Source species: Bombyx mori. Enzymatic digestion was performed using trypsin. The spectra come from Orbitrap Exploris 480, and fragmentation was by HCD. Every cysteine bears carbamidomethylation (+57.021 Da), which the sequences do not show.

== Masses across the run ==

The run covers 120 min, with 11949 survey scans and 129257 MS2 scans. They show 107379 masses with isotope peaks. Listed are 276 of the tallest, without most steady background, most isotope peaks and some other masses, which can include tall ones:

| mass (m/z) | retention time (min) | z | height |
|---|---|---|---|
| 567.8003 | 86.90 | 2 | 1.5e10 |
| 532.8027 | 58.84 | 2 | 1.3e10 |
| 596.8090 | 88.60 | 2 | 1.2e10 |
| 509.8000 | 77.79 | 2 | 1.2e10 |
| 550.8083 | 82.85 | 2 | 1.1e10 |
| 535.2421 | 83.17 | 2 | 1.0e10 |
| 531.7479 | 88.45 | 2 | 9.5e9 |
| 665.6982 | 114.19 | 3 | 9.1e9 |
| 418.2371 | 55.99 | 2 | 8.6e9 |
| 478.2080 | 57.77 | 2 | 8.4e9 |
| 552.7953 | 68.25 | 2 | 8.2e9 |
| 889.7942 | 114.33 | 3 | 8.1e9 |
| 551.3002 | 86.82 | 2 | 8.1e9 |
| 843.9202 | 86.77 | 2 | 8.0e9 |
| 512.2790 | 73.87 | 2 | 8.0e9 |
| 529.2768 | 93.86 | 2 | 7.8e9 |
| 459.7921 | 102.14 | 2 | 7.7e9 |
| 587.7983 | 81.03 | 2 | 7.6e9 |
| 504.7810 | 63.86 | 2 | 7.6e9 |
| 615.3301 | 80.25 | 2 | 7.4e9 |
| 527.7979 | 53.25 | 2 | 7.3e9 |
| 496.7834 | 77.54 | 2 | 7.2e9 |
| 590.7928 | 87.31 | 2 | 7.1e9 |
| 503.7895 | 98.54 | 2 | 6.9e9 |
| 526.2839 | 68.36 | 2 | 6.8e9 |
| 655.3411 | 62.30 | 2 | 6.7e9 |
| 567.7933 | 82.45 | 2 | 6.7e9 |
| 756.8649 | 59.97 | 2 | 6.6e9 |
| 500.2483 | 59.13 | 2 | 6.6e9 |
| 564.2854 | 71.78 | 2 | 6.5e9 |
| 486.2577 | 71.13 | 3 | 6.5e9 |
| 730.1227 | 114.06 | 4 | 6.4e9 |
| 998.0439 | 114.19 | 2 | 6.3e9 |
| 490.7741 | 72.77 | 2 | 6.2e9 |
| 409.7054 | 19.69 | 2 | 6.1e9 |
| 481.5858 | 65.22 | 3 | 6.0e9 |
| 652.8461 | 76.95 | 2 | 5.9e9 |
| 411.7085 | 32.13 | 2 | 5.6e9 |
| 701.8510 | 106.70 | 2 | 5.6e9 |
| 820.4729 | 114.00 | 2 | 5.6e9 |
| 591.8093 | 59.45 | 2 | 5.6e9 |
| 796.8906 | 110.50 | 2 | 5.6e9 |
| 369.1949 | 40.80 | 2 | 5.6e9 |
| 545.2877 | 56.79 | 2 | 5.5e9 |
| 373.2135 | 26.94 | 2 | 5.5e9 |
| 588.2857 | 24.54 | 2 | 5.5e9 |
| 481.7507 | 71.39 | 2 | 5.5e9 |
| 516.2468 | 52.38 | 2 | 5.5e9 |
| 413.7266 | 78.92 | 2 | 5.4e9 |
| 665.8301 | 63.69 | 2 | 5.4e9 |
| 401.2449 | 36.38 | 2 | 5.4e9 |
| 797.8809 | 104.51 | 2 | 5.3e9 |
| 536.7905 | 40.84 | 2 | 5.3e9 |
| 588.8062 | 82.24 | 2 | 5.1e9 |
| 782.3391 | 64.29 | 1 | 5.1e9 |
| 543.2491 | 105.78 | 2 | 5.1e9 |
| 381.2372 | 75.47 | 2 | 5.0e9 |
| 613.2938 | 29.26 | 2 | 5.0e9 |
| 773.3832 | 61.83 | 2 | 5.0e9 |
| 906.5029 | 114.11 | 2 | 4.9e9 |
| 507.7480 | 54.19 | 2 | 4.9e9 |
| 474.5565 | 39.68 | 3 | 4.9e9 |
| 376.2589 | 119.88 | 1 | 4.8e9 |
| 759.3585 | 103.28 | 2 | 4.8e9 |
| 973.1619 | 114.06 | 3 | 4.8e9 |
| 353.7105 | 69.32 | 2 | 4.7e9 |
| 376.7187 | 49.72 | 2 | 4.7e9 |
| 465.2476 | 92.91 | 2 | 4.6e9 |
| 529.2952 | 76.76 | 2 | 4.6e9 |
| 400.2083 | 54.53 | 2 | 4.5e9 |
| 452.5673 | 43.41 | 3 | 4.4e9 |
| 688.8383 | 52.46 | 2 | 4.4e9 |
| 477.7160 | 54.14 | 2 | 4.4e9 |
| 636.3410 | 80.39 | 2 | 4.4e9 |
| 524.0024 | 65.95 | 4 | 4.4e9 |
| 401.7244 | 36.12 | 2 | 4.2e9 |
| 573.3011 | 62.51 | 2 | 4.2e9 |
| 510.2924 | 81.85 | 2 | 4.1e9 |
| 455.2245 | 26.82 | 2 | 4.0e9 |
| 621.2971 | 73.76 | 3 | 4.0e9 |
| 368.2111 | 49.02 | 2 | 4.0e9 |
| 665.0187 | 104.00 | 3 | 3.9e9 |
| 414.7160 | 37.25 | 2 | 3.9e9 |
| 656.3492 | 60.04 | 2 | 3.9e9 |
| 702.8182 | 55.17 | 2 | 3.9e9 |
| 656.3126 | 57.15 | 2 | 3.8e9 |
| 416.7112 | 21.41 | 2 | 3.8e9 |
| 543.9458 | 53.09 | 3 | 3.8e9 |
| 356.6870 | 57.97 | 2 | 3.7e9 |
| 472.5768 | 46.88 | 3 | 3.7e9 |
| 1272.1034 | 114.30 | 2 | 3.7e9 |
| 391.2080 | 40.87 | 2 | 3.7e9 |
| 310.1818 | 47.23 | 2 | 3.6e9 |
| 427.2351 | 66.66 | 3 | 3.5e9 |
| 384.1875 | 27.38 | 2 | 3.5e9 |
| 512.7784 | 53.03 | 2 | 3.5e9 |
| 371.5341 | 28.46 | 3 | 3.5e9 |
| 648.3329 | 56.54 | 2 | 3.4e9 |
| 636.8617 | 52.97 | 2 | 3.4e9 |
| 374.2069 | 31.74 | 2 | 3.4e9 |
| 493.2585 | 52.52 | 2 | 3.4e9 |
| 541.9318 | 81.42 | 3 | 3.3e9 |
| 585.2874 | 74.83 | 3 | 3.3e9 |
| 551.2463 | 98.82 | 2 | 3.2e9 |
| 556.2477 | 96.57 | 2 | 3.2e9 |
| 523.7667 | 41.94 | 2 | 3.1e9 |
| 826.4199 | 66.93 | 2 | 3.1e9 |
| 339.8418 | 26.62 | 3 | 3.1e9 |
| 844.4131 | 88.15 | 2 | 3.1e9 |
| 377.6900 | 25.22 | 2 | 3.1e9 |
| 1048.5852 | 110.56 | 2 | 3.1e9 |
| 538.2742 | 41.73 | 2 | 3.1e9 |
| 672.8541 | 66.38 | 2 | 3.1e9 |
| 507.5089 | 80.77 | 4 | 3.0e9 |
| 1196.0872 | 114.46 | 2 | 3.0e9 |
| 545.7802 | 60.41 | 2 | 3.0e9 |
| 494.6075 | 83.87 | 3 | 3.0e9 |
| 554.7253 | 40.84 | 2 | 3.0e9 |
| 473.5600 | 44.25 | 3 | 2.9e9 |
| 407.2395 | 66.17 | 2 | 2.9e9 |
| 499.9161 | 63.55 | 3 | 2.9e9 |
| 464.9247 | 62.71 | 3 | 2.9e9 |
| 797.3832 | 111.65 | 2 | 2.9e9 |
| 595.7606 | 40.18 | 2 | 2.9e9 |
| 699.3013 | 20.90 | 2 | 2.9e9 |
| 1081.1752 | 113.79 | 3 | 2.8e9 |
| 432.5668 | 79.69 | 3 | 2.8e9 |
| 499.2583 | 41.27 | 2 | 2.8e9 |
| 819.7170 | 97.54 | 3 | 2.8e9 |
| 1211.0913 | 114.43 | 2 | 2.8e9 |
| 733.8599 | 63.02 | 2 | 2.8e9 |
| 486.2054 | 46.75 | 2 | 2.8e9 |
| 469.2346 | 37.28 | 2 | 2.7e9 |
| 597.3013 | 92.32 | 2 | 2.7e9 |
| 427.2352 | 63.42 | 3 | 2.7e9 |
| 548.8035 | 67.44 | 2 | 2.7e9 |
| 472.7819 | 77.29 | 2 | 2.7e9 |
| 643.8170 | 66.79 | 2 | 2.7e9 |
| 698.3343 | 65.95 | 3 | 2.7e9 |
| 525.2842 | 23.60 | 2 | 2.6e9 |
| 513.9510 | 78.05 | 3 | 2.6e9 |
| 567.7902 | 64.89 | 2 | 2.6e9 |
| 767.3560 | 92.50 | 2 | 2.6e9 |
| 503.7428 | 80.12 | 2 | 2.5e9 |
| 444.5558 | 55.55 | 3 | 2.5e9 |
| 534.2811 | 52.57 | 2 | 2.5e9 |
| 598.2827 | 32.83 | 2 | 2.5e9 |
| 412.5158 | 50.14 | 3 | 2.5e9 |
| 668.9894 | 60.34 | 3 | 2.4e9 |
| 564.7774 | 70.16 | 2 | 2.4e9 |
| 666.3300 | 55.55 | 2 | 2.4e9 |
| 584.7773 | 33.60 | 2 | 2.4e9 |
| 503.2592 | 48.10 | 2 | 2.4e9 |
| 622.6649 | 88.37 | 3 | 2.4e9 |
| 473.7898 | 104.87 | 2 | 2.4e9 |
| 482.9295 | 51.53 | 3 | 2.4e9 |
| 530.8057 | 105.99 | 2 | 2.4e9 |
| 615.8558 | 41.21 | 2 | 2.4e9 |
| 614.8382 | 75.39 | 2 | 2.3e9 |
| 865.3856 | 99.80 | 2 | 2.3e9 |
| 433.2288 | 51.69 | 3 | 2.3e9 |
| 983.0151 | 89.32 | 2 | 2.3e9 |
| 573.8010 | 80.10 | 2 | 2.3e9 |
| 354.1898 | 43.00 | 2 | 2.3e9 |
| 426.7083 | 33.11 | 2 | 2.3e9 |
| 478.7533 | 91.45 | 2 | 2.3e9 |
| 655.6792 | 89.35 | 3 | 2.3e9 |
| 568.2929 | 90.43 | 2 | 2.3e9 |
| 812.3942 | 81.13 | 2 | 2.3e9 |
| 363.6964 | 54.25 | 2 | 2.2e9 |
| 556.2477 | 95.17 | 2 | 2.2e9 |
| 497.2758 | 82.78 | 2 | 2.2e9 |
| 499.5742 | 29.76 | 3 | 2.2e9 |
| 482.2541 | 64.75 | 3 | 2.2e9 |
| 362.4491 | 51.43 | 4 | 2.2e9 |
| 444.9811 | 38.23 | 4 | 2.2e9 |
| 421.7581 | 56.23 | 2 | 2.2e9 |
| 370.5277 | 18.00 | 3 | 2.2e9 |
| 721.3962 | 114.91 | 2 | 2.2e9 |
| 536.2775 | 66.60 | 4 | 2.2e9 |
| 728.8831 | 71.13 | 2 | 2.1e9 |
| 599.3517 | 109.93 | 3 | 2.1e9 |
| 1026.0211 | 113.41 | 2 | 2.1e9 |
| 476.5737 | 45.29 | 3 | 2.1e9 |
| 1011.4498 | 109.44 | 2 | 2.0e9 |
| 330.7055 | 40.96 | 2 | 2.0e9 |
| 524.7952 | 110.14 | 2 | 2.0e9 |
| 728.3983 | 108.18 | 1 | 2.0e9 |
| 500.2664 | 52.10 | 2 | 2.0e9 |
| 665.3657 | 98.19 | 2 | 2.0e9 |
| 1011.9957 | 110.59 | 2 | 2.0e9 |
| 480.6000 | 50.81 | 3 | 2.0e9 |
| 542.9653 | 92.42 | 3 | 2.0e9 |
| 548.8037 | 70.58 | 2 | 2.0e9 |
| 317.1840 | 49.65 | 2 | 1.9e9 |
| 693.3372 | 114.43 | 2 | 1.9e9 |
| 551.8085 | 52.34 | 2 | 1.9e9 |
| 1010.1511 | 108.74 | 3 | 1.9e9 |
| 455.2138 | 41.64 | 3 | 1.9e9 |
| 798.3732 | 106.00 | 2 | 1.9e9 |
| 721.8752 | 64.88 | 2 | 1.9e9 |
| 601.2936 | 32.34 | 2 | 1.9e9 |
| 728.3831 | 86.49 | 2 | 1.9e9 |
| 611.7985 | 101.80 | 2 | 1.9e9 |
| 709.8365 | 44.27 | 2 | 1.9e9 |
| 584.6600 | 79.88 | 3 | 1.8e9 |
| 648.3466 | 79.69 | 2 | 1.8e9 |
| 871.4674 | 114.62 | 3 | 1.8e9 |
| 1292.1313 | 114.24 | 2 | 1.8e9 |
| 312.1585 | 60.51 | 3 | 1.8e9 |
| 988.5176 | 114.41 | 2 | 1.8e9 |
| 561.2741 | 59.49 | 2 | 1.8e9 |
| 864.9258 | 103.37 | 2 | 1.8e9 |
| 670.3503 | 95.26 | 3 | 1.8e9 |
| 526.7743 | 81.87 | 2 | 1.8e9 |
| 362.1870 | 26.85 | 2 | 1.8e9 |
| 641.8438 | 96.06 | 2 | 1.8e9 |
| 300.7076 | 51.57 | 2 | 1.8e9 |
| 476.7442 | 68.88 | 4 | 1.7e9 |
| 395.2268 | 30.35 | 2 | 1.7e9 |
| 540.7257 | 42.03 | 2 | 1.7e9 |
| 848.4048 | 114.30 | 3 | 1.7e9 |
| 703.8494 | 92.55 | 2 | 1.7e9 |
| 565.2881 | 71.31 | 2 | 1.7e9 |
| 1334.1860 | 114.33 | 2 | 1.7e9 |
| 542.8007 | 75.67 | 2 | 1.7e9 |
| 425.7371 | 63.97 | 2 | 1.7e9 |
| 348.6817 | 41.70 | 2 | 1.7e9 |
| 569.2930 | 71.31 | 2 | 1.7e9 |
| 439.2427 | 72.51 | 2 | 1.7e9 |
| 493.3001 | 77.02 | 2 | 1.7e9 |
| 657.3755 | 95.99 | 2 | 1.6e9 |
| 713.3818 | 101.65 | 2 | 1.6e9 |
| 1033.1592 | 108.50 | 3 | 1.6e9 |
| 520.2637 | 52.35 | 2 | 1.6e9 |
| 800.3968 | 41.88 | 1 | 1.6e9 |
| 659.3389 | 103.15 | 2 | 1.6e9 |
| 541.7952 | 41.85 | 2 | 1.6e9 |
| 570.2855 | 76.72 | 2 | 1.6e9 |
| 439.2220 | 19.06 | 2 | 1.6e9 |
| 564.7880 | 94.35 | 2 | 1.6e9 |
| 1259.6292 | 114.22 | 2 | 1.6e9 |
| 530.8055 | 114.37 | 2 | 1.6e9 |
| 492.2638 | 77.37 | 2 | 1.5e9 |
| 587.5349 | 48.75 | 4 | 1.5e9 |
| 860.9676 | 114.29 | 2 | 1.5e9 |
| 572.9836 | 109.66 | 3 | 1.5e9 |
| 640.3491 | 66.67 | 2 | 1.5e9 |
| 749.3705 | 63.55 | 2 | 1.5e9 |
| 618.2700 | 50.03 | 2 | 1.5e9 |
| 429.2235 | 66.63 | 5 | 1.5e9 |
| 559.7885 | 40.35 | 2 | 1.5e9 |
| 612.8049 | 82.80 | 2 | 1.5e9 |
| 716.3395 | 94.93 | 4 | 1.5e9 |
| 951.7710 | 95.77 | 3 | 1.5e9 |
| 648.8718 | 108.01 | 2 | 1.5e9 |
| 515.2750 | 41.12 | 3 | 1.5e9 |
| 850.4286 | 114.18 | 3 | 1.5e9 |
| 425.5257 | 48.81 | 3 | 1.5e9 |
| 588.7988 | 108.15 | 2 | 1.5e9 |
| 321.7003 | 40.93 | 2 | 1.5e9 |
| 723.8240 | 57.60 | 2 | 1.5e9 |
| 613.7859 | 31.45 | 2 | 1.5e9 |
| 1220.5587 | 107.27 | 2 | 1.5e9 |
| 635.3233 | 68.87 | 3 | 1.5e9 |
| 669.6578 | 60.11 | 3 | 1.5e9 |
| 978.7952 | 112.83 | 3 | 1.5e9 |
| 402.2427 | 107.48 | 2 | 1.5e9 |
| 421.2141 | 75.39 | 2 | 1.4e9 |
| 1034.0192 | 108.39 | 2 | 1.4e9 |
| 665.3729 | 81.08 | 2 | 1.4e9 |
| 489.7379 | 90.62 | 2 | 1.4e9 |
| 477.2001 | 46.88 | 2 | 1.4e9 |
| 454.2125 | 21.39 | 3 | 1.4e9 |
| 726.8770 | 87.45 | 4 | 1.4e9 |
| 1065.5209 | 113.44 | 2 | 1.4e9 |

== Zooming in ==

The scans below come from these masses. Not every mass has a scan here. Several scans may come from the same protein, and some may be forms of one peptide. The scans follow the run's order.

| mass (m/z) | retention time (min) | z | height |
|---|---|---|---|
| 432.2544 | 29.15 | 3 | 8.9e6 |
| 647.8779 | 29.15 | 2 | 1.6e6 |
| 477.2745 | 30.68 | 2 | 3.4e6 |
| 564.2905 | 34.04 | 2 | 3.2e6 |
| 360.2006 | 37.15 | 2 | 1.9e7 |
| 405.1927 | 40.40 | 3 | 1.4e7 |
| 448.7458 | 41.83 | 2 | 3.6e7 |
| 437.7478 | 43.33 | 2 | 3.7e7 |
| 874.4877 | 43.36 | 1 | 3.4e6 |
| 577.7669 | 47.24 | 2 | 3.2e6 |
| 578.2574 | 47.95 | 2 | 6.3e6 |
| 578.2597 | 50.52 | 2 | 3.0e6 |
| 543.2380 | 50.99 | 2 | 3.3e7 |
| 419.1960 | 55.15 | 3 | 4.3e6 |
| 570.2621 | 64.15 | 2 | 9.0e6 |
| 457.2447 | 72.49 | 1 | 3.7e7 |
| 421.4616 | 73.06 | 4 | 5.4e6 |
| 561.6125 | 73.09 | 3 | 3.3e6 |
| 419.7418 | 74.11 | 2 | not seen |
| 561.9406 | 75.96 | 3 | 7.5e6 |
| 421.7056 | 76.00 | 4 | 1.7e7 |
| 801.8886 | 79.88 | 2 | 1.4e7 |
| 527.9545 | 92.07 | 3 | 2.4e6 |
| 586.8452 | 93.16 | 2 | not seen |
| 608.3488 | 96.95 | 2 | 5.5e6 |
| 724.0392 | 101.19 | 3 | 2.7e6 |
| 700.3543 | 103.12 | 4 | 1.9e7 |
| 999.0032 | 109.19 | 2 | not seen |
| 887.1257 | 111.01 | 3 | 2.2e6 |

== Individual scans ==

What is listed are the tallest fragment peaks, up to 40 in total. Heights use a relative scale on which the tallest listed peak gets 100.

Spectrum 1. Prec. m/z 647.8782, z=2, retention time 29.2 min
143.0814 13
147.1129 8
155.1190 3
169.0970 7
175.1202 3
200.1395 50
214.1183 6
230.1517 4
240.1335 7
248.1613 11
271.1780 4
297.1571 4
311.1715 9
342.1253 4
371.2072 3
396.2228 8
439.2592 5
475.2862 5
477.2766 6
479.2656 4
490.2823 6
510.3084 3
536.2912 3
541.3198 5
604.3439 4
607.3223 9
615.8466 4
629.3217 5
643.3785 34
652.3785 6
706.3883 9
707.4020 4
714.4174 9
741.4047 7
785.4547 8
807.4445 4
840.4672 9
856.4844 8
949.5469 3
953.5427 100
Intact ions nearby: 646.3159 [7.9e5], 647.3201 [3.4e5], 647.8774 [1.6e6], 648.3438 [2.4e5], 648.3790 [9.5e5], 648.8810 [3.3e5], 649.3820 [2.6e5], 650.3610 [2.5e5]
First choice: AAAKPAAAPAGAVTK - 99%
From: Large ribosomal subunit protein eL6 (A0A8R2C754)
Fragment matches: 143.0814 is b2 | 147.1129 is y1 | 169.0970 is int PA | 200.1395 is int AK | 214.1183 is b3 | 230.1517 is y2-H2O | 240.1335 is int PAA | 248.1613 is y2 | 271.1780 is int AAK | 297.1571 is int APAG | 311.1715 is int PAAA | 396.2228 is int PAGAV | 439.2592 is b5 | 475.2862 is y5 | 477.2766 is y11++ | 479.2656 is int PAAAPA | 510.3084 is b6 | 541.3198 is y12++ | 643.3785 is y7 | 652.3785 is b8 | 714.4174 is y8 | 785.4547 is y9 | 856.4844 is y10 | 953.5427 is y11

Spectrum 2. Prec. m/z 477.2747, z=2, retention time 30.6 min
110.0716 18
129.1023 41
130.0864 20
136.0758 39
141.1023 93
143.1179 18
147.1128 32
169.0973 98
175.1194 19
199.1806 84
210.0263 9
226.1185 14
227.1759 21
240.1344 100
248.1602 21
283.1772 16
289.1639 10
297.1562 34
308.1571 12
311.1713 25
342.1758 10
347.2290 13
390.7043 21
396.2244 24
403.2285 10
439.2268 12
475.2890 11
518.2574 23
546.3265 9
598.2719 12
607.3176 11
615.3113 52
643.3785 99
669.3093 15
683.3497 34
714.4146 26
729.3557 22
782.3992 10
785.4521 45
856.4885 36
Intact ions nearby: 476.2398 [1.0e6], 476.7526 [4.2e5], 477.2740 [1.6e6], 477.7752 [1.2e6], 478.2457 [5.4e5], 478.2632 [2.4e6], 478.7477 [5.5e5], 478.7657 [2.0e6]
Relative to scan 1, this peptide measures about 341.21 Da lighter. Shared peaks include scan 1's y1, y2, y5, y7, y8, y9 and y10. Shifted by that mass: that scan's b6 to 169.0973 (b2 here), b8 to 311.1713 (b4 here).
First choice: PAAAPAGAVTK - 99%
From: Large ribosomal subunit protein eL6 (A0A8R2C754)
Fragment matches: 129.1023 is y1-H2O | 130.0864 is y1-NH3 | 141.1023 is a2 | 147.1128 is y1 | 169.0973 is b2 | 226.1185 is int PAG | 240.1344 is b3 | 248.1602 is y2 | 283.1772 is a4 | 297.1562 is int APAG | 311.1713 is b4 | 347.2290 is y3 | 396.2244 is int PAGAV | 475.2890 is y5 | 546.3265 is y6 | 607.3176 is b8 | 643.3785 is y7 | 714.4146 is y8 | 785.4521 is y9 | 856.4885 is y10

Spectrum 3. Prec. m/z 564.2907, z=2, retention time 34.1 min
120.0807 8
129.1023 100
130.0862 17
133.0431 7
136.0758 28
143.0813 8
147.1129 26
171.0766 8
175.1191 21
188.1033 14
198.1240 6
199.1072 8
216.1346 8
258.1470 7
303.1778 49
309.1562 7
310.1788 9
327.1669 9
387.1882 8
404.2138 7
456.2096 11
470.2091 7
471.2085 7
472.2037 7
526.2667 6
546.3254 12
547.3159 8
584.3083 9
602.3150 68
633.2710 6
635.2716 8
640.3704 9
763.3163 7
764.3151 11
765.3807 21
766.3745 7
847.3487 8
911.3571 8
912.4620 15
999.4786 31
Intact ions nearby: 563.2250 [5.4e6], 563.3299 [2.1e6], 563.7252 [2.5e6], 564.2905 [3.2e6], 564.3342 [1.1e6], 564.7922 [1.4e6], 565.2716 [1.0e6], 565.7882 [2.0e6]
First choice: KSFYPTQEK - 99%
From: Large ribosomal subunit protein eL6 (A0A8R2C754)
Fragment matches: 120.0807 is imm(F) | 129.1023 is y1-H2O | 130.0862 is y1-NH3 | 136.0758 is imm(Y) | 147.1129 is y1 | 198.1240 is b2-H2O | 199.1072 is b2-NH3 | 216.1346 is b2 | 258.1470 is y2-H2O | 309.1562 is int PTQ-H2O | 327.1669 is int PTQ | 387.1882 is y3-NH3 | 404.2138 is y3 | 456.2096 is int PTQE | 526.2667 is b4 | 584.3083 is y5-H2O | 602.3150 is y5 | 765.3807 is y6 | 999.4786 is y8

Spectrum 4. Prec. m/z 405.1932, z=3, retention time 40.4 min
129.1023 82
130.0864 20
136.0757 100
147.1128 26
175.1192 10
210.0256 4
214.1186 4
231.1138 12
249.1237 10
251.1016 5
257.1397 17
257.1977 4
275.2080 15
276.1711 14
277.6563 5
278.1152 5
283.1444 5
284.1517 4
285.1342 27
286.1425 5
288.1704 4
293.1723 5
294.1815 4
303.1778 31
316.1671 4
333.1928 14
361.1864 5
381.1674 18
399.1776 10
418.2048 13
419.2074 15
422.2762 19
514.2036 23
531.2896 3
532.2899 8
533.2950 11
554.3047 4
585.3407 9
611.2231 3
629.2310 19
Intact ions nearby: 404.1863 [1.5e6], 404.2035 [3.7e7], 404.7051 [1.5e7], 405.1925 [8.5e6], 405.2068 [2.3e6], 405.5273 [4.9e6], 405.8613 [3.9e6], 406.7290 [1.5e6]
First choice: HFNDDYFKK - 99%
From: Large ribosomal subunit protein eL6 (A0A8R2C754)
Fragment matches: 129.1023 is y1-H2O | 130.0864 is y1-NH3 | 136.0757 is imm(Y) | 147.1128 is y1 | 257.1397 is a2 | 257.1977 is y2-H2O | 275.2080 is y2 | 276.1711 is int FK | 285.1342 is b2 | 293.1723 is y4++ | 381.1674 is b3-H2O | 399.1776 is b3 | 422.2762 is y3 | 514.2036 is b4 | 585.3407 is y4 | 611.2231 is b5-H2O | 629.2310 is b5

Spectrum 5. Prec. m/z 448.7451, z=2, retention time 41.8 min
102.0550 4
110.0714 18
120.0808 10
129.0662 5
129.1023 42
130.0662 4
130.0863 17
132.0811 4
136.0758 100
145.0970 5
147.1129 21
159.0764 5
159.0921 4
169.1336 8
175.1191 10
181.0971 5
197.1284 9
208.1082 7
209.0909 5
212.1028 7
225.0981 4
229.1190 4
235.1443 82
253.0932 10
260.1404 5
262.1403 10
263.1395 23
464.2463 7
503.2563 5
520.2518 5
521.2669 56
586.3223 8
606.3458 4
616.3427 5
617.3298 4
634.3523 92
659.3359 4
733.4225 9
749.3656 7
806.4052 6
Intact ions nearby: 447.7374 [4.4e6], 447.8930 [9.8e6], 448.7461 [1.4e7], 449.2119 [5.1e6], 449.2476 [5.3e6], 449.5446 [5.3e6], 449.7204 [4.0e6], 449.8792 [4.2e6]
First choice: YVIGTSTR - 99%
From: Large ribosomal subunit protein eL6 (A0A8R2C754)
Fragment matches: 136.0758 is imm(Y) | 159.0764 is int GT | 175.1191 is y1 | 235.1443 is a2 | 263.1395 is b2 | 464.2463 is y4 | 503.2563 is y5-H2O | 521.2669 is y5 | 616.3427 is y6-H2O | 617.3298 is y6-NH3 | 634.3523 is y6 | 733.4225 is y7

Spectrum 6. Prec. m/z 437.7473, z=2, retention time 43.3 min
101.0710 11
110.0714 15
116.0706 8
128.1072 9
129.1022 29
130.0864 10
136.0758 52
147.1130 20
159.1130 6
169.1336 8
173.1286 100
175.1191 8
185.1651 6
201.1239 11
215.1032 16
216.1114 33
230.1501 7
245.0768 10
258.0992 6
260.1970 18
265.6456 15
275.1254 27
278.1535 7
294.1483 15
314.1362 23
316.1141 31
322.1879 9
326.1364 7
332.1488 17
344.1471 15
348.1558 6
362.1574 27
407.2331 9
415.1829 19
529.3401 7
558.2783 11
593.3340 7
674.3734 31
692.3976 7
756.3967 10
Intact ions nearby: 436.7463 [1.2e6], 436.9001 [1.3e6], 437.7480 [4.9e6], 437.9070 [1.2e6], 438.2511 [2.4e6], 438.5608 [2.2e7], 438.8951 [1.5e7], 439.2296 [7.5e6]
First choice: TVDEAVIK - 90%
From: Large ribosomal subunit protein eL6 (A0A8R2C754)
Fragment matches: 129.1022 is y1-H2O | 130.0864 is y1-NH3 | 147.1130 is y1 | 173.1286 is a2 | 201.1239 is b2 | 260.1970 is y2 | 316.1141 is int DEA | 326.1364 is int VDE-H2O | 344.1471 is int VDE | 415.1829 is int VDEA | 674.3734 is y6
Another precursor seems to contribute: HHSPVYSVIM[+15.9949]K, 3+, precursor 438.56. Ions: 275.1254 is b2 | 294.1483 is y2 | 362.1574 is b3 | 407.2331 is y3 | 558.2783 is b5 | 593.3340 is y5 | 756.3967 is y6

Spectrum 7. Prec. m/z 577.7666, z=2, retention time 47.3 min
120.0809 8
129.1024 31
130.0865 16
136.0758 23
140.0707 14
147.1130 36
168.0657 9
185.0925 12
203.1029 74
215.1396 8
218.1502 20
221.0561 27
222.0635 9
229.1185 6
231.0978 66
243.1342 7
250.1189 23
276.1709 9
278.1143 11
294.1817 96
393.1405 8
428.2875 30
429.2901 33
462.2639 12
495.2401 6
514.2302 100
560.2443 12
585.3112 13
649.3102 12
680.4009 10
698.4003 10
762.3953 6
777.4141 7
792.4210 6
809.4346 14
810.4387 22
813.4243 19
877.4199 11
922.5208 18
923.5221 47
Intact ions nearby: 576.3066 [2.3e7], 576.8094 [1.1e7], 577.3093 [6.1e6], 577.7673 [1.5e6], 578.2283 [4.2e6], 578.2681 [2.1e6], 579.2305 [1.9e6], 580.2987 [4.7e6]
First choice: NYDLGNGVM[+15.9949]R - 90%
From: Large ribosomal subunit protein eL6 (A0A8R2C754)
Fragment matches: 136.0758 is imm(Y) | 250.1189 is a2 | 278.1143 is b2 | 393.1405 is b3 | 585.3112 is y6-CH4SO | 649.3102 is y6 | 698.4003 is y7-CH4SO | 762.3953 is y7 | 813.4243 is y8-CH4SO | 877.4199 is y8

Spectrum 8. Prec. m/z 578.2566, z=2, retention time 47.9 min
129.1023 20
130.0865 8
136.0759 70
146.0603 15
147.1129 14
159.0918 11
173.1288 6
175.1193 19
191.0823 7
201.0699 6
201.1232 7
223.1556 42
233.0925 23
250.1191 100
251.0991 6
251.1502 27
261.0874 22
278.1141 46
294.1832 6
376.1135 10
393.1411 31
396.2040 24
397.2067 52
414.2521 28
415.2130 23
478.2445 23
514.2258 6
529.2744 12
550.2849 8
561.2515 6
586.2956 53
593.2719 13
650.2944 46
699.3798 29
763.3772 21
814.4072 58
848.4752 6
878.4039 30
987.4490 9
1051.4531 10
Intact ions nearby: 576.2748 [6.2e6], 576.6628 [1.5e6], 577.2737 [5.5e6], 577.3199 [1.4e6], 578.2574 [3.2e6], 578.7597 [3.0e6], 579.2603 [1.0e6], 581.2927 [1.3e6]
Relative to scan 7, the neutral mass is about 0.98 Da heavier. Recurring here: scan 7's b2 and b3. Shifted by that mass: scan 7's y6 to 650.2944, y7 to 763.3772, y8 to 878.4039.
First choice: NYDLGN[+0.9840]GVM[+15.9949]R - 99%
From: Large ribosomal subunit protein eL6 (A0A8R2C754)
Fragment matches: 136.0759 is imm(Y) | 175.1193 is y1 | 250.1191 is a2 | 261.0874 is b2-NH3 | 278.1141 is b2 | 376.1135 is b3-NH3 | 393.1411 is b3 | 478.2445 is y4 | 529.2744 is y5-CH4SO | 586.2956 is y6-CH4SO | 593.2719 is y5 | 650.2944 is y6 | 699.3798 is y7-CH4SO | 763.3772 is y7 | 814.4072 is y8-CH4SO | 878.4039 is y8

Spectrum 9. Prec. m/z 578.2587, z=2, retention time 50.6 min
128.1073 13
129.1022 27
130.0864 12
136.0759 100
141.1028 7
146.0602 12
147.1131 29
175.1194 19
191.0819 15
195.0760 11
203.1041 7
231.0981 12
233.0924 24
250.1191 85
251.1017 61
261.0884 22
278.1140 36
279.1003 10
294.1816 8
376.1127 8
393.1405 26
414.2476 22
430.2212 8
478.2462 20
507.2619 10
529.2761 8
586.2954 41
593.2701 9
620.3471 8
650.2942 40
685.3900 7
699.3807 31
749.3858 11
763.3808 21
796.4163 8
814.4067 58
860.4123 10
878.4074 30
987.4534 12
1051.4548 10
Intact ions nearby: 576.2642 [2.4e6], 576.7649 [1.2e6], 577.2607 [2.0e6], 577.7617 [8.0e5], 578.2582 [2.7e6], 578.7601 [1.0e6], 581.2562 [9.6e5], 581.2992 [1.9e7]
Same precursor as scan 8, but 3 min later. Shared peaks include scan 8's b2, b3, y1, y4, y5, y6, y7 and y8.
First choice: NYDLGN[+0.9840]GVM[+15.9949]R - 99%
From: Large ribosomal subunit protein eL6 (A0A8R2C754)
Fragment matches: 136.0759 is imm(Y) | 175.1194 is y1 | 250.1191 is a2 | 251.1017 is int YD-CO | 261.0884 is b2-NH3 | 278.1140 is b2 | 279.1003 is int YD | 376.1127 is b3-NH3 | 393.1405 is b3 | 414.2476 is y4-CH4SO | 478.2462 is y4 | 529.2761 is y5-CH4SO | 586.2954 is y6-CH4SO | 593.2701 is y5 | 650.2942 is y6 | 699.3807 is y7-CH4SO | 763.3808 is y7 | 814.4067 is y8-CH4SO | 878.4074 is y8

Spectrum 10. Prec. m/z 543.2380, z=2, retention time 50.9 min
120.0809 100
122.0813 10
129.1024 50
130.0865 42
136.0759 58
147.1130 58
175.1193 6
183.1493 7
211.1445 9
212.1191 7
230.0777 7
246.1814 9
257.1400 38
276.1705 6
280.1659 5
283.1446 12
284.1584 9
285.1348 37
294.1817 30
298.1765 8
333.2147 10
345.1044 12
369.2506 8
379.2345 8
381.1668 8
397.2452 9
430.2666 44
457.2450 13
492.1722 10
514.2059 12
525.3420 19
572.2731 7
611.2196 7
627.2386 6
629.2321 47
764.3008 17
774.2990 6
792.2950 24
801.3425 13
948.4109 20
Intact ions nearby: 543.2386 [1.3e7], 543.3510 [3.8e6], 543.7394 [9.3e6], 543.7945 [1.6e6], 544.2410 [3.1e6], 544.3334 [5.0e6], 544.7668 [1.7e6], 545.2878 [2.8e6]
Compared with scan 4, this peptide measures about 128.10 Da lighter. Recurring here: that scan's b2, b4, b5 and y1. Shifted by that mass: scan 4's y3 to 294.1817 (y2 here), y4 to 457.2450 (y3 here).
First choice: HFNDDYFK - 99%
From: Large ribosomal subunit protein eL6 (A0A8R2C754)
Fragment matches: 120.0809 is imm(F) | 129.1024 is y1-H2O | 130.0865 is y1-NH3 | 136.0759 is imm(Y) | 147.1130 is y1 | 230.0777 is int ND | 257.1400 is a2 | 276.1705 is y2-H2O | 285.1348 is b2 | 294.1817 is y2 | 345.1044 is int NDD | 381.1668 is b3-H2O | 457.2450 is y3 | 492.1722 is int FNDD | 514.2059 is b4 | 572.2731 is y4 | 611.2196 is b5-H2O | 629.2321 is b5 | 764.3008 is a6 | 792.2950 is b6 | 801.3425 is y6 | 948.4109 is y7

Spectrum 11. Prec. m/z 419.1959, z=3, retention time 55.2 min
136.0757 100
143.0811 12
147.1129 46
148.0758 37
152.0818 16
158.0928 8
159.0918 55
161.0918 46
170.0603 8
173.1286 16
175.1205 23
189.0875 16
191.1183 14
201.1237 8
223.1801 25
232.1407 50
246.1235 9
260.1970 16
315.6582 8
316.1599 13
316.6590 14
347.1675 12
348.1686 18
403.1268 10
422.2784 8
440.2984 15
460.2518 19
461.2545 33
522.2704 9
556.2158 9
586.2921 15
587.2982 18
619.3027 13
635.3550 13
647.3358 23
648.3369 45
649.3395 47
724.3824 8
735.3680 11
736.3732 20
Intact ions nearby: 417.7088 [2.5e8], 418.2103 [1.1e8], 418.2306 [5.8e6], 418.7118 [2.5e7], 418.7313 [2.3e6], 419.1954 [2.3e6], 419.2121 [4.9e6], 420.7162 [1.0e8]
First choice: unidentified

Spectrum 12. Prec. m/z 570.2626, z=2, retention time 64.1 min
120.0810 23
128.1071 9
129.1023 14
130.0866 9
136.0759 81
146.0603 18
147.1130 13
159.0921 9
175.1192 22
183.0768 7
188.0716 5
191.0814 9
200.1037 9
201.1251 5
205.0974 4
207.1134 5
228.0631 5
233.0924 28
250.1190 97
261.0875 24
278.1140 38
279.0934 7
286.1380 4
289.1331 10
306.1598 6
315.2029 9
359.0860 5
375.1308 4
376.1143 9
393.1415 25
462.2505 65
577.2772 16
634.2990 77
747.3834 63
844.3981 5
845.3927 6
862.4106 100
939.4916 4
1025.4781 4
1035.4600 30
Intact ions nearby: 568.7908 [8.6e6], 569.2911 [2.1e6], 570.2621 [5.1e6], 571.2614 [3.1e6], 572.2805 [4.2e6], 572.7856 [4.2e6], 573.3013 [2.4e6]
Relative to scan 8, the neutral mass is about 15.99 Da lighter. Shared peaks include scan 8's b2, b3 and y1. Shifted by that mass: that scan's y4 to 462.2505, y5 to 577.2772, y6 to 634.2990, y7 to 747.3834, y8 to 862.4106.
First choice: NYDLGN[+0.9840]GVMR - 99%
From: Large ribosomal subunit protein eL6 (A0A8R2C754)
Fragment matches: 136.0759 is imm(Y) | 175.1192 is y1 | 250.1190 is a2 | 261.0875 is b2-NH3 | 278.1140 is b2 | 286.1380 is int DLG | 289.1331 is y2-NH3 | 306.1598 is y2 | 375.1308 is b3-H2O | 376.1143 is b3-NH3 | 393.1415 is b3 | 462.2505 is y4 | 577.2772 is y5 | 634.2990 is y6 | 747.3834 is y7 | 844.3981 is y8-H2O | 862.4106 is y8 | 1025.4781 is y9

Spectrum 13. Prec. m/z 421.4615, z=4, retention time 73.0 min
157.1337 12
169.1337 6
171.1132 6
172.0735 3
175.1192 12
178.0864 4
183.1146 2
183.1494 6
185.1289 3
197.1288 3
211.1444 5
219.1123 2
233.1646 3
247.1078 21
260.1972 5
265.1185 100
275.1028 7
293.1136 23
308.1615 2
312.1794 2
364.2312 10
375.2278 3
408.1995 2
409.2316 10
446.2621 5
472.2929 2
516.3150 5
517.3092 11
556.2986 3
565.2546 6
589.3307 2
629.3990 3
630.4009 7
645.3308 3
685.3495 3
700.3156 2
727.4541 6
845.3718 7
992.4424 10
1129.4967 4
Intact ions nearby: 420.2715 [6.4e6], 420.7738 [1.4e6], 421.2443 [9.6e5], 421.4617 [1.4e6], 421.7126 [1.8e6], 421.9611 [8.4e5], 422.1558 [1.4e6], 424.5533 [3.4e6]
First choice: VALNGVHFCEFPHR - 99%
From: Galectin (A0A8R2M687)
Fragment matches: 171.1132 is b2 | 175.1192 is y1 | 312.1794 is y2 | 409.2316 is y3 | 556.2986 is y4 | 565.2546 is y8++ | 685.3495 is y5 | 700.3156 is y11++ | 845.3718 is y6 | 992.4424 is y7 | 1129.4967 is y8

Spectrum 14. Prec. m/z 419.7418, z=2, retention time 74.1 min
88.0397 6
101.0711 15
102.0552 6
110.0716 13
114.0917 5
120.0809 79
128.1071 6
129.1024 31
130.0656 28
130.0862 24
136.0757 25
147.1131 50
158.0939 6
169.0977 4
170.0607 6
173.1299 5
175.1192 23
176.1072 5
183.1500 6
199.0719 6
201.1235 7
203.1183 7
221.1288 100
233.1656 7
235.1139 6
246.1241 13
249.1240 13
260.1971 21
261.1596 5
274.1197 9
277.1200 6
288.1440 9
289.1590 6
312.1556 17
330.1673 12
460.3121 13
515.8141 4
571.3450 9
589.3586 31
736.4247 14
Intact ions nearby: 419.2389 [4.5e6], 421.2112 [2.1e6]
First choice: TFESLLK picked at isotope +1 - 99%
From: Renin receptor (101742360, A0A8R2DM78)
Fragment matches: 102.0552 is imm(E) | 120.0809 is imm(F) | 129.1024 is y1-H2O | 130.0862 is y1-NH3 | 147.1131 is y1 | 173.1299 is int SL-CO | 201.1235 is int SL | 221.1288 is a2 | 249.1240 is b2 | 260.1971 is y2 | 277.1200 is int FE | 312.1556 is int ESL-H2O | 330.1673 is int ESL | 460.3121 is y4 | 571.3450 is y5-H2O | 589.3586 is y5 | 736.4247 is y6

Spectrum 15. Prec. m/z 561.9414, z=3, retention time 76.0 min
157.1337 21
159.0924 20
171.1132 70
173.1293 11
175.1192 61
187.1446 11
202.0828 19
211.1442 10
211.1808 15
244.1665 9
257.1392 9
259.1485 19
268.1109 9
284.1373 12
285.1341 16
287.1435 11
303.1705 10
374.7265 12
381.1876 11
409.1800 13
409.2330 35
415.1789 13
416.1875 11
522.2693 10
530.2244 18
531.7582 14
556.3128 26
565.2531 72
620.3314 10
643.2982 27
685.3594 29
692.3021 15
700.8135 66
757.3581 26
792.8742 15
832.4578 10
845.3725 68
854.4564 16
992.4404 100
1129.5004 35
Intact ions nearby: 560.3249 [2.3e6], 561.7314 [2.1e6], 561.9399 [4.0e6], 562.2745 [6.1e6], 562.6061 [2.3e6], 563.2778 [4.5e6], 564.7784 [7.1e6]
Relative to scan 13, this peptide measures about 0.99 Da heavier. Shared peaks include that scan's b2, y1, y3, y6, y7, y8 and y8++. Moved by the same mass, divided by the ion's charge: scan 13's y11++ to 700.8135.
First choice: VALN[+0.9840]GVHFCEFPHR - 99%
From: Galectin (A0A8R2M687)
Fragment matches: 171.1132 is b2 | 175.1192 is y1 | 257.1392 is int HF-CO | 285.1341 is int HF | 409.2330 is y3 | 565.2531 is y8++ | 643.2982 is y10++ | 692.3021 is y11-NH3++ | 700.8135 is y11++ | 757.3581 is y12++ | 792.8742 is y13++ | 845.3725 is y6 | 992.4404 is y7 | 1129.5004 is y8

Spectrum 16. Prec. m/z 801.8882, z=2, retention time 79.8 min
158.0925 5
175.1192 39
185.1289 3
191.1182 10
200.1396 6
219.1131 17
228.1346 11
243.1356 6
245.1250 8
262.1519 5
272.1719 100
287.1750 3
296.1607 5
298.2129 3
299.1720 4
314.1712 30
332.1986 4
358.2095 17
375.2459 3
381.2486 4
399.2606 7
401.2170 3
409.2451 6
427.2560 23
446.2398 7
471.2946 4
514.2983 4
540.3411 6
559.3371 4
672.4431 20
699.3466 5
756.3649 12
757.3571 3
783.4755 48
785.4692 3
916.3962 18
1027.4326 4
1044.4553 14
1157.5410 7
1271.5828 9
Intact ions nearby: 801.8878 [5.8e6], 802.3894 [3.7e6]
First choice: FAINLQCGPNTDPR - 99%
From: Galectin (A0A8R2M687)
Fragment matches: 158.0925 is y1-NH3 | 175.1192 is y1 | 185.1289 is int AI | 191.1182 is a2 | 200.1396 is int IN-CO | 219.1131 is b2 | 228.1346 is int IN | 272.1719 is y2 | 299.1720 is int AIN | 332.1986 is b3 | 446.2398 is b4 | 699.3466 is y6 | 756.3649 is y7 | 916.3962 is y8 | 1027.4326 is y9-NH3 | 1044.4553 is y9 | 1157.5410 is y10 | 1271.5828 is y11

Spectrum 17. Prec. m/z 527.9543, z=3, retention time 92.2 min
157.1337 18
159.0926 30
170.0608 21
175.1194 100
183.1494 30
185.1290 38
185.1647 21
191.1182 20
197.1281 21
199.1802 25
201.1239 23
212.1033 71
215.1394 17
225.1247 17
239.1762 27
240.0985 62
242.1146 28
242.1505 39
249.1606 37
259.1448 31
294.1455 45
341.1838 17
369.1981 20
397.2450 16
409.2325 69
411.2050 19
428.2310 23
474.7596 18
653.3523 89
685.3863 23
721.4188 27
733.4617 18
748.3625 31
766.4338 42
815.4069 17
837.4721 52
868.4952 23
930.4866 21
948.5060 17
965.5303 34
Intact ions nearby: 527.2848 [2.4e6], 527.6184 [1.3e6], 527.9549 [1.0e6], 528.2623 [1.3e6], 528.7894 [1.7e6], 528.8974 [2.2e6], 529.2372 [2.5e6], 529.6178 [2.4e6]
First choice: no peptide assigned

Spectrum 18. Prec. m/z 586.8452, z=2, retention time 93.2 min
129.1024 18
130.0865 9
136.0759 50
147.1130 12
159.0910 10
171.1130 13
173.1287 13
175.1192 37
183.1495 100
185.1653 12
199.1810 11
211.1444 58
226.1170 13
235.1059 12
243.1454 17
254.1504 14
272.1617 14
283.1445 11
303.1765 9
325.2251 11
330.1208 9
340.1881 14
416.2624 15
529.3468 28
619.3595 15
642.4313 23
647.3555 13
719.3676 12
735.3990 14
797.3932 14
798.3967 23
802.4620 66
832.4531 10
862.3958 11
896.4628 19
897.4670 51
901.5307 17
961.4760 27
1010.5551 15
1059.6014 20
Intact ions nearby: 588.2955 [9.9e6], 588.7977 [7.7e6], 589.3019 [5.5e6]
First choice: IGTVCILLAGR - 99%
From: Large ribosomal subunit protein eL6 (A0A8R2C754)
Fragment matches: 171.1130 is b2 | 175.1192 is y1 | 254.1504 is b3-H2O | 272.1617 is b3 | 303.1765 is y3 | 416.2624 is y4 | 529.3468 is y5 | 642.4313 is y6 | 802.4620 is y7 | 901.5307 is y8 | 1059.6014 is y10

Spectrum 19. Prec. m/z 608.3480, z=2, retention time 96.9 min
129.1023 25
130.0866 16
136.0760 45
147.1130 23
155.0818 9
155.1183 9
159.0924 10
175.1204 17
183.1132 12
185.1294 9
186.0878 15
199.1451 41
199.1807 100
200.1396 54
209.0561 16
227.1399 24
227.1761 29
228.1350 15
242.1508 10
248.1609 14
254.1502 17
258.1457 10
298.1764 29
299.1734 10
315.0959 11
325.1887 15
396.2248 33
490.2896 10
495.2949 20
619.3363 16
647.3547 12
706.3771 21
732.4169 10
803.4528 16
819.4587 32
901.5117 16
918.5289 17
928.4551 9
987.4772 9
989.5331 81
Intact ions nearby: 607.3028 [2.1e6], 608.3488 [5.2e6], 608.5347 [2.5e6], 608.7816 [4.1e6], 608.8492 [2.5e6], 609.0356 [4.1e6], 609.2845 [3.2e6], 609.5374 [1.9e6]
First choice: LLGEALEELTK - 99%
From: Renin receptor (101742360, A0A8R2DM78)
Fragment matches: 129.1023 is y1-H2O | 130.0866 is y1-NH3 | 147.1130 is y1 | 199.1807 is a2 | 227.1761 is b2 | 248.1609 is y2 | 490.2896 is y4 | 619.3363 is y5 | 732.4169 is y6 | 803.4528 is y7

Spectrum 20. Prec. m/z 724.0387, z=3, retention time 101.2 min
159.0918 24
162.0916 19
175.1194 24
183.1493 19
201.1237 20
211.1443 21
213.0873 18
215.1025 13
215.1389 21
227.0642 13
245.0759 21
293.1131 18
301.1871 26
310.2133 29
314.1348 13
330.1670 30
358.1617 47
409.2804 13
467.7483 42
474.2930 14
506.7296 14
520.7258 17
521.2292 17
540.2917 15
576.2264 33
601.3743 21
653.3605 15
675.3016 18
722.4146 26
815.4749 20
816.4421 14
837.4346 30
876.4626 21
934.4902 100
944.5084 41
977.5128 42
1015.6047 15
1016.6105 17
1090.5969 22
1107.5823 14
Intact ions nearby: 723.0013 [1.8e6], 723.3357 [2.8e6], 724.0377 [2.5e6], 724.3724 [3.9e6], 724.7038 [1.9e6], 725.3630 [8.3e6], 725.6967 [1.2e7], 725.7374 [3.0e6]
First choice: KYPLVVDEYEPDTFDVLK - 90%
From: Renin receptor (101742360, A0A8R2DM78)
Fragment matches: 301.1871 is b5++ | 310.2133 is int PLV | 314.1348 is int PDT | 409.2804 is int PLVV | 467.7483 is y8++ | 474.2930 is y4 | 601.3743 is b5 | 675.3016 is int PDTFDV | 722.4146 is y6 | 815.4749 is b7 | 837.4346 is y7 | 934.4902 is y8 | 944.5084 is b8 | 1107.5823 is b9

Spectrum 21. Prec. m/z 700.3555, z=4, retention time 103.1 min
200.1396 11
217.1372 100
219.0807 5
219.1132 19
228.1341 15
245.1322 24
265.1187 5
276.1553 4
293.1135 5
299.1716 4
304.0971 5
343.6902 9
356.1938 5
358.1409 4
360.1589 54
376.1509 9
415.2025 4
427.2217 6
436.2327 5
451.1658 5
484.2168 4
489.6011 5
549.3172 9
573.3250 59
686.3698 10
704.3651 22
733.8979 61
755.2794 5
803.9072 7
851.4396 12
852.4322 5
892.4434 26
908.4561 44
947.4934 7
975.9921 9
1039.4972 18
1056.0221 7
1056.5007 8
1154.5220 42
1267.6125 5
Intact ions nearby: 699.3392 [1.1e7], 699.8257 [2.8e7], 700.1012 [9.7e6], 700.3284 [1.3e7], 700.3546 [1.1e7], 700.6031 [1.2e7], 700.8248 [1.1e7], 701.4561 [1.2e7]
First choice: FAINLQCGPNTDPRDDIALHLNFR picked at isotope +1 - 85%
From: Galectin (A0A8R2M687)
Fragment matches: 219.1132 is b2 | 299.1716 is int AIN | 343.6902 is y5++ | 356.1938 is int NLQ | 436.2327 is y3 | 484.2168 is int DPRD | 489.6011 is y12+++ | 549.3172 is y4 | 686.3698 is y5 | 733.8979 is y12++ | 947.4934 is y16++ | 975.9921 is y17++ | 1056.0221 is y18++ | 1056.5007 is b19++

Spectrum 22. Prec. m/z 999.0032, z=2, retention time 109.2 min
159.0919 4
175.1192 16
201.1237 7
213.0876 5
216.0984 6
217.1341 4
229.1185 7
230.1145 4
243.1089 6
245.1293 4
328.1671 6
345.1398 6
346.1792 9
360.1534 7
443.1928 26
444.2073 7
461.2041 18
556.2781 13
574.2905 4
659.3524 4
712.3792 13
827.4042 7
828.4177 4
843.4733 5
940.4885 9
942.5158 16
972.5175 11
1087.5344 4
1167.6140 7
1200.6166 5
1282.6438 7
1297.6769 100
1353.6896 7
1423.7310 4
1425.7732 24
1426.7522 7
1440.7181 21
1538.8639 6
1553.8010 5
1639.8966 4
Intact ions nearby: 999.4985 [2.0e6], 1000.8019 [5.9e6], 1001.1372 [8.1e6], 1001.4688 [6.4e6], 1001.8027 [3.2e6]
First choice: VESGAISADNIIDFYNLR - 99%
From: Renin receptor (101742360, A0A8R2DM78)
Fragment matches: 175.1192 is y1 | 201.1237 is a2 | 216.0984 is int SGA | 229.1185 is b2 | 345.1398 is int ESGA | 444.2073 is b5 | 712.3792 is y5 | 827.4042 is y6 | 940.4885 is y7 | 1167.6140 is y9 | 1282.6438 is y10 | 1353.6896 is y11 | 1440.7181 is y12 | 1553.8010 is y13

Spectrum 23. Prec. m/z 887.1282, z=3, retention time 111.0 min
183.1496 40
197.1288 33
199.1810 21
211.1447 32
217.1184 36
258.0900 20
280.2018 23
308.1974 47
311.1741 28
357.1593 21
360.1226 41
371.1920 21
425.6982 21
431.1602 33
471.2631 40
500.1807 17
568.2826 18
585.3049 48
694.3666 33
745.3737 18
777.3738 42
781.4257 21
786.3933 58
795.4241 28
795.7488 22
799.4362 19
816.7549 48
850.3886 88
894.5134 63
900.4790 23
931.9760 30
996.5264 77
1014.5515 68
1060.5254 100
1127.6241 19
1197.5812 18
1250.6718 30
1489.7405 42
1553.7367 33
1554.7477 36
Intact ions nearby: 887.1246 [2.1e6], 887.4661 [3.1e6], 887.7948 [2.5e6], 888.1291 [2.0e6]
First choice: [+42.0106]-AVPPIYNPVIPCVHPIPGGM[+15.9949]YPGR - 60%
From: Galectin (A0A8R2M687), if the peptide is right
Fragment matches: 308.1974 is int PPI | 311.1741 is int NPV | 357.1593 is int PCV | 425.6982 is y8++ | 471.2631 is int PPIY | 585.3049 is int PPIYN | 745.3737 is y14-CH4SO++ | 777.3738 is y14++ | 786.3933 is y8-CH4SO | 850.3886 is y8 | 931.9760 is y17++ | 996.5264 is y10-CH4SO | 1060.5254 is y10 | 1197.5812 is y11 | 1489.7405 is y14-CH4SO | 1553.7367 is y14 | 1554.7477 is y14 isotope

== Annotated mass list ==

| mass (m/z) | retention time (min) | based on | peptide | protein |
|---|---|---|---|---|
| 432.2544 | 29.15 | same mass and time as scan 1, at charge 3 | AAAKPAAAPAGAVTK | Large ribosomal subunit protein eL6 (A0A8R2C754) |
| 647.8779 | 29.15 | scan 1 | AAAKPAAAPAGAVTK | Large ribosomal subunit protein eL6 (A0A8R2C754) |
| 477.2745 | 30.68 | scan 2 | PAAAPAGAVTK | Large ribosomal subunit protein eL6 (A0A8R2C754) |
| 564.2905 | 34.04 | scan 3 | KSFYPTQEK | Large ribosomal subunit protein eL6 (A0A8R2C754) |
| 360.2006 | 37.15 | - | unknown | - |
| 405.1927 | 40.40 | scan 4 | HFNDDYFKK | Large ribosomal subunit protein eL6 (A0A8R2C754) |
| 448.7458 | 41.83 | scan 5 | YVIGTSTR | Large ribosomal subunit protein eL6 (A0A8R2C754) |
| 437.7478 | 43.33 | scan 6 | TVDEAVIK | Large ribosomal subunit protein eL6 (A0A8R2C754) |
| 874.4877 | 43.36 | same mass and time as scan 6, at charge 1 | TVDEAVIK | Large ribosomal subunit protein eL6 (A0A8R2C754) |
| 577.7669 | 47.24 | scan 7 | NYDLGNGVM[+15.9949]R | Large ribosomal subunit protein eL6 (A0A8R2C754) |
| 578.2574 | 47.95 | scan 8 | NYDLGN[+0.9840]GVM[+15.9949]R | Large ribosomal subunit protein eL6 (A0A8R2C754) |
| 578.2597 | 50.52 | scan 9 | NYDLGN[+0.9840]GVM[+15.9949]R | Large ribosomal subunit protein eL6 (A0A8R2C754) |
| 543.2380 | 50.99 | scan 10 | HFNDDYFK | Large ribosomal subunit protein eL6 (A0A8R2C754) |
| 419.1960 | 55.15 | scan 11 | unknown | - |
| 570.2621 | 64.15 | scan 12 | NYDLGN[+0.9840]GVMR | Large ribosomal subunit protein eL6 (A0A8R2C754) |
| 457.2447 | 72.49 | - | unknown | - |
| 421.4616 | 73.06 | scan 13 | VALNGVHFCEFPHR | Galectin (A0A8R2M687) |
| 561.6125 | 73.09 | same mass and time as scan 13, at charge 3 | VALNGVHFCEFPHR | Galectin (A0A8R2M687) |
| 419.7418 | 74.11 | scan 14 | TFESLLK picked at isotope +1 | Renin receptor (A0A8R2DM78) |
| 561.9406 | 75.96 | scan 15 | VALN[+0.9840]GVHFCEFPHR | Galectin (A0A8R2M687) |
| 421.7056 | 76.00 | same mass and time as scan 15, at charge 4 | VALN[+0.9840]GVHFCEFPHR | Galectin (A0A8R2M687) |
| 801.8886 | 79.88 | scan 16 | FAINLQCGPNTDPR | Galectin (A0A8R2M687) |
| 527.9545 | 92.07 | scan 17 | unknown | - |
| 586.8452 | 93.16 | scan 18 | IGTVCILLAGR | Large ribosomal subunit protein eL6 (A0A8R2C754) |
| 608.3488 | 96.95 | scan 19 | LLGEALEELTK | Renin receptor (A0A8R2DM78) |
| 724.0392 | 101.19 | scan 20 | KYPLVVDEYEPDTFDVLK | Renin receptor (A0A8R2DM78) |
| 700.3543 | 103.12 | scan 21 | FAINLQCGPNTDPRDDIALHLNFR picked at isotope +1 | Galectin (A0A8R2M687) |
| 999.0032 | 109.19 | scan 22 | VESGAISADNIIDFYNLR | Renin receptor (A0A8R2DM78) |
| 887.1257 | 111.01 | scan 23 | [+42.0106]-AVPPIYNPVIPCVHPIPGGM[+15.9949]YPGR (uncertain) | Galectin (A0A8R2M687), if the peptide is right |

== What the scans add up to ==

- Scans 1, 2, 3, 4, 5, 6, 7, 8, 9, 10, 12 and 18: 9 peptides of Large ribosomal subunit protein eL6 (A0A8R2C754). These scans cover residues 8-22, 31-40, 93-101, 124-134, 171-178, 189-197 and 234-241 of its 273 residues.
- Scans 13, 15, 16 and 21: 3 peptides of Galectin (A0A8R2M687). These scans cover residues 40-63 and 110-123 of its 262 residues. Scan 23 may belong here too.
- Scans 14, 19, 20 and 22: 4 peptides of Renin receptor (101742360, A0A8R2DM78). These scans cover residues 42-48, 101-118, 190-207 and 231-241 of its 342 residues.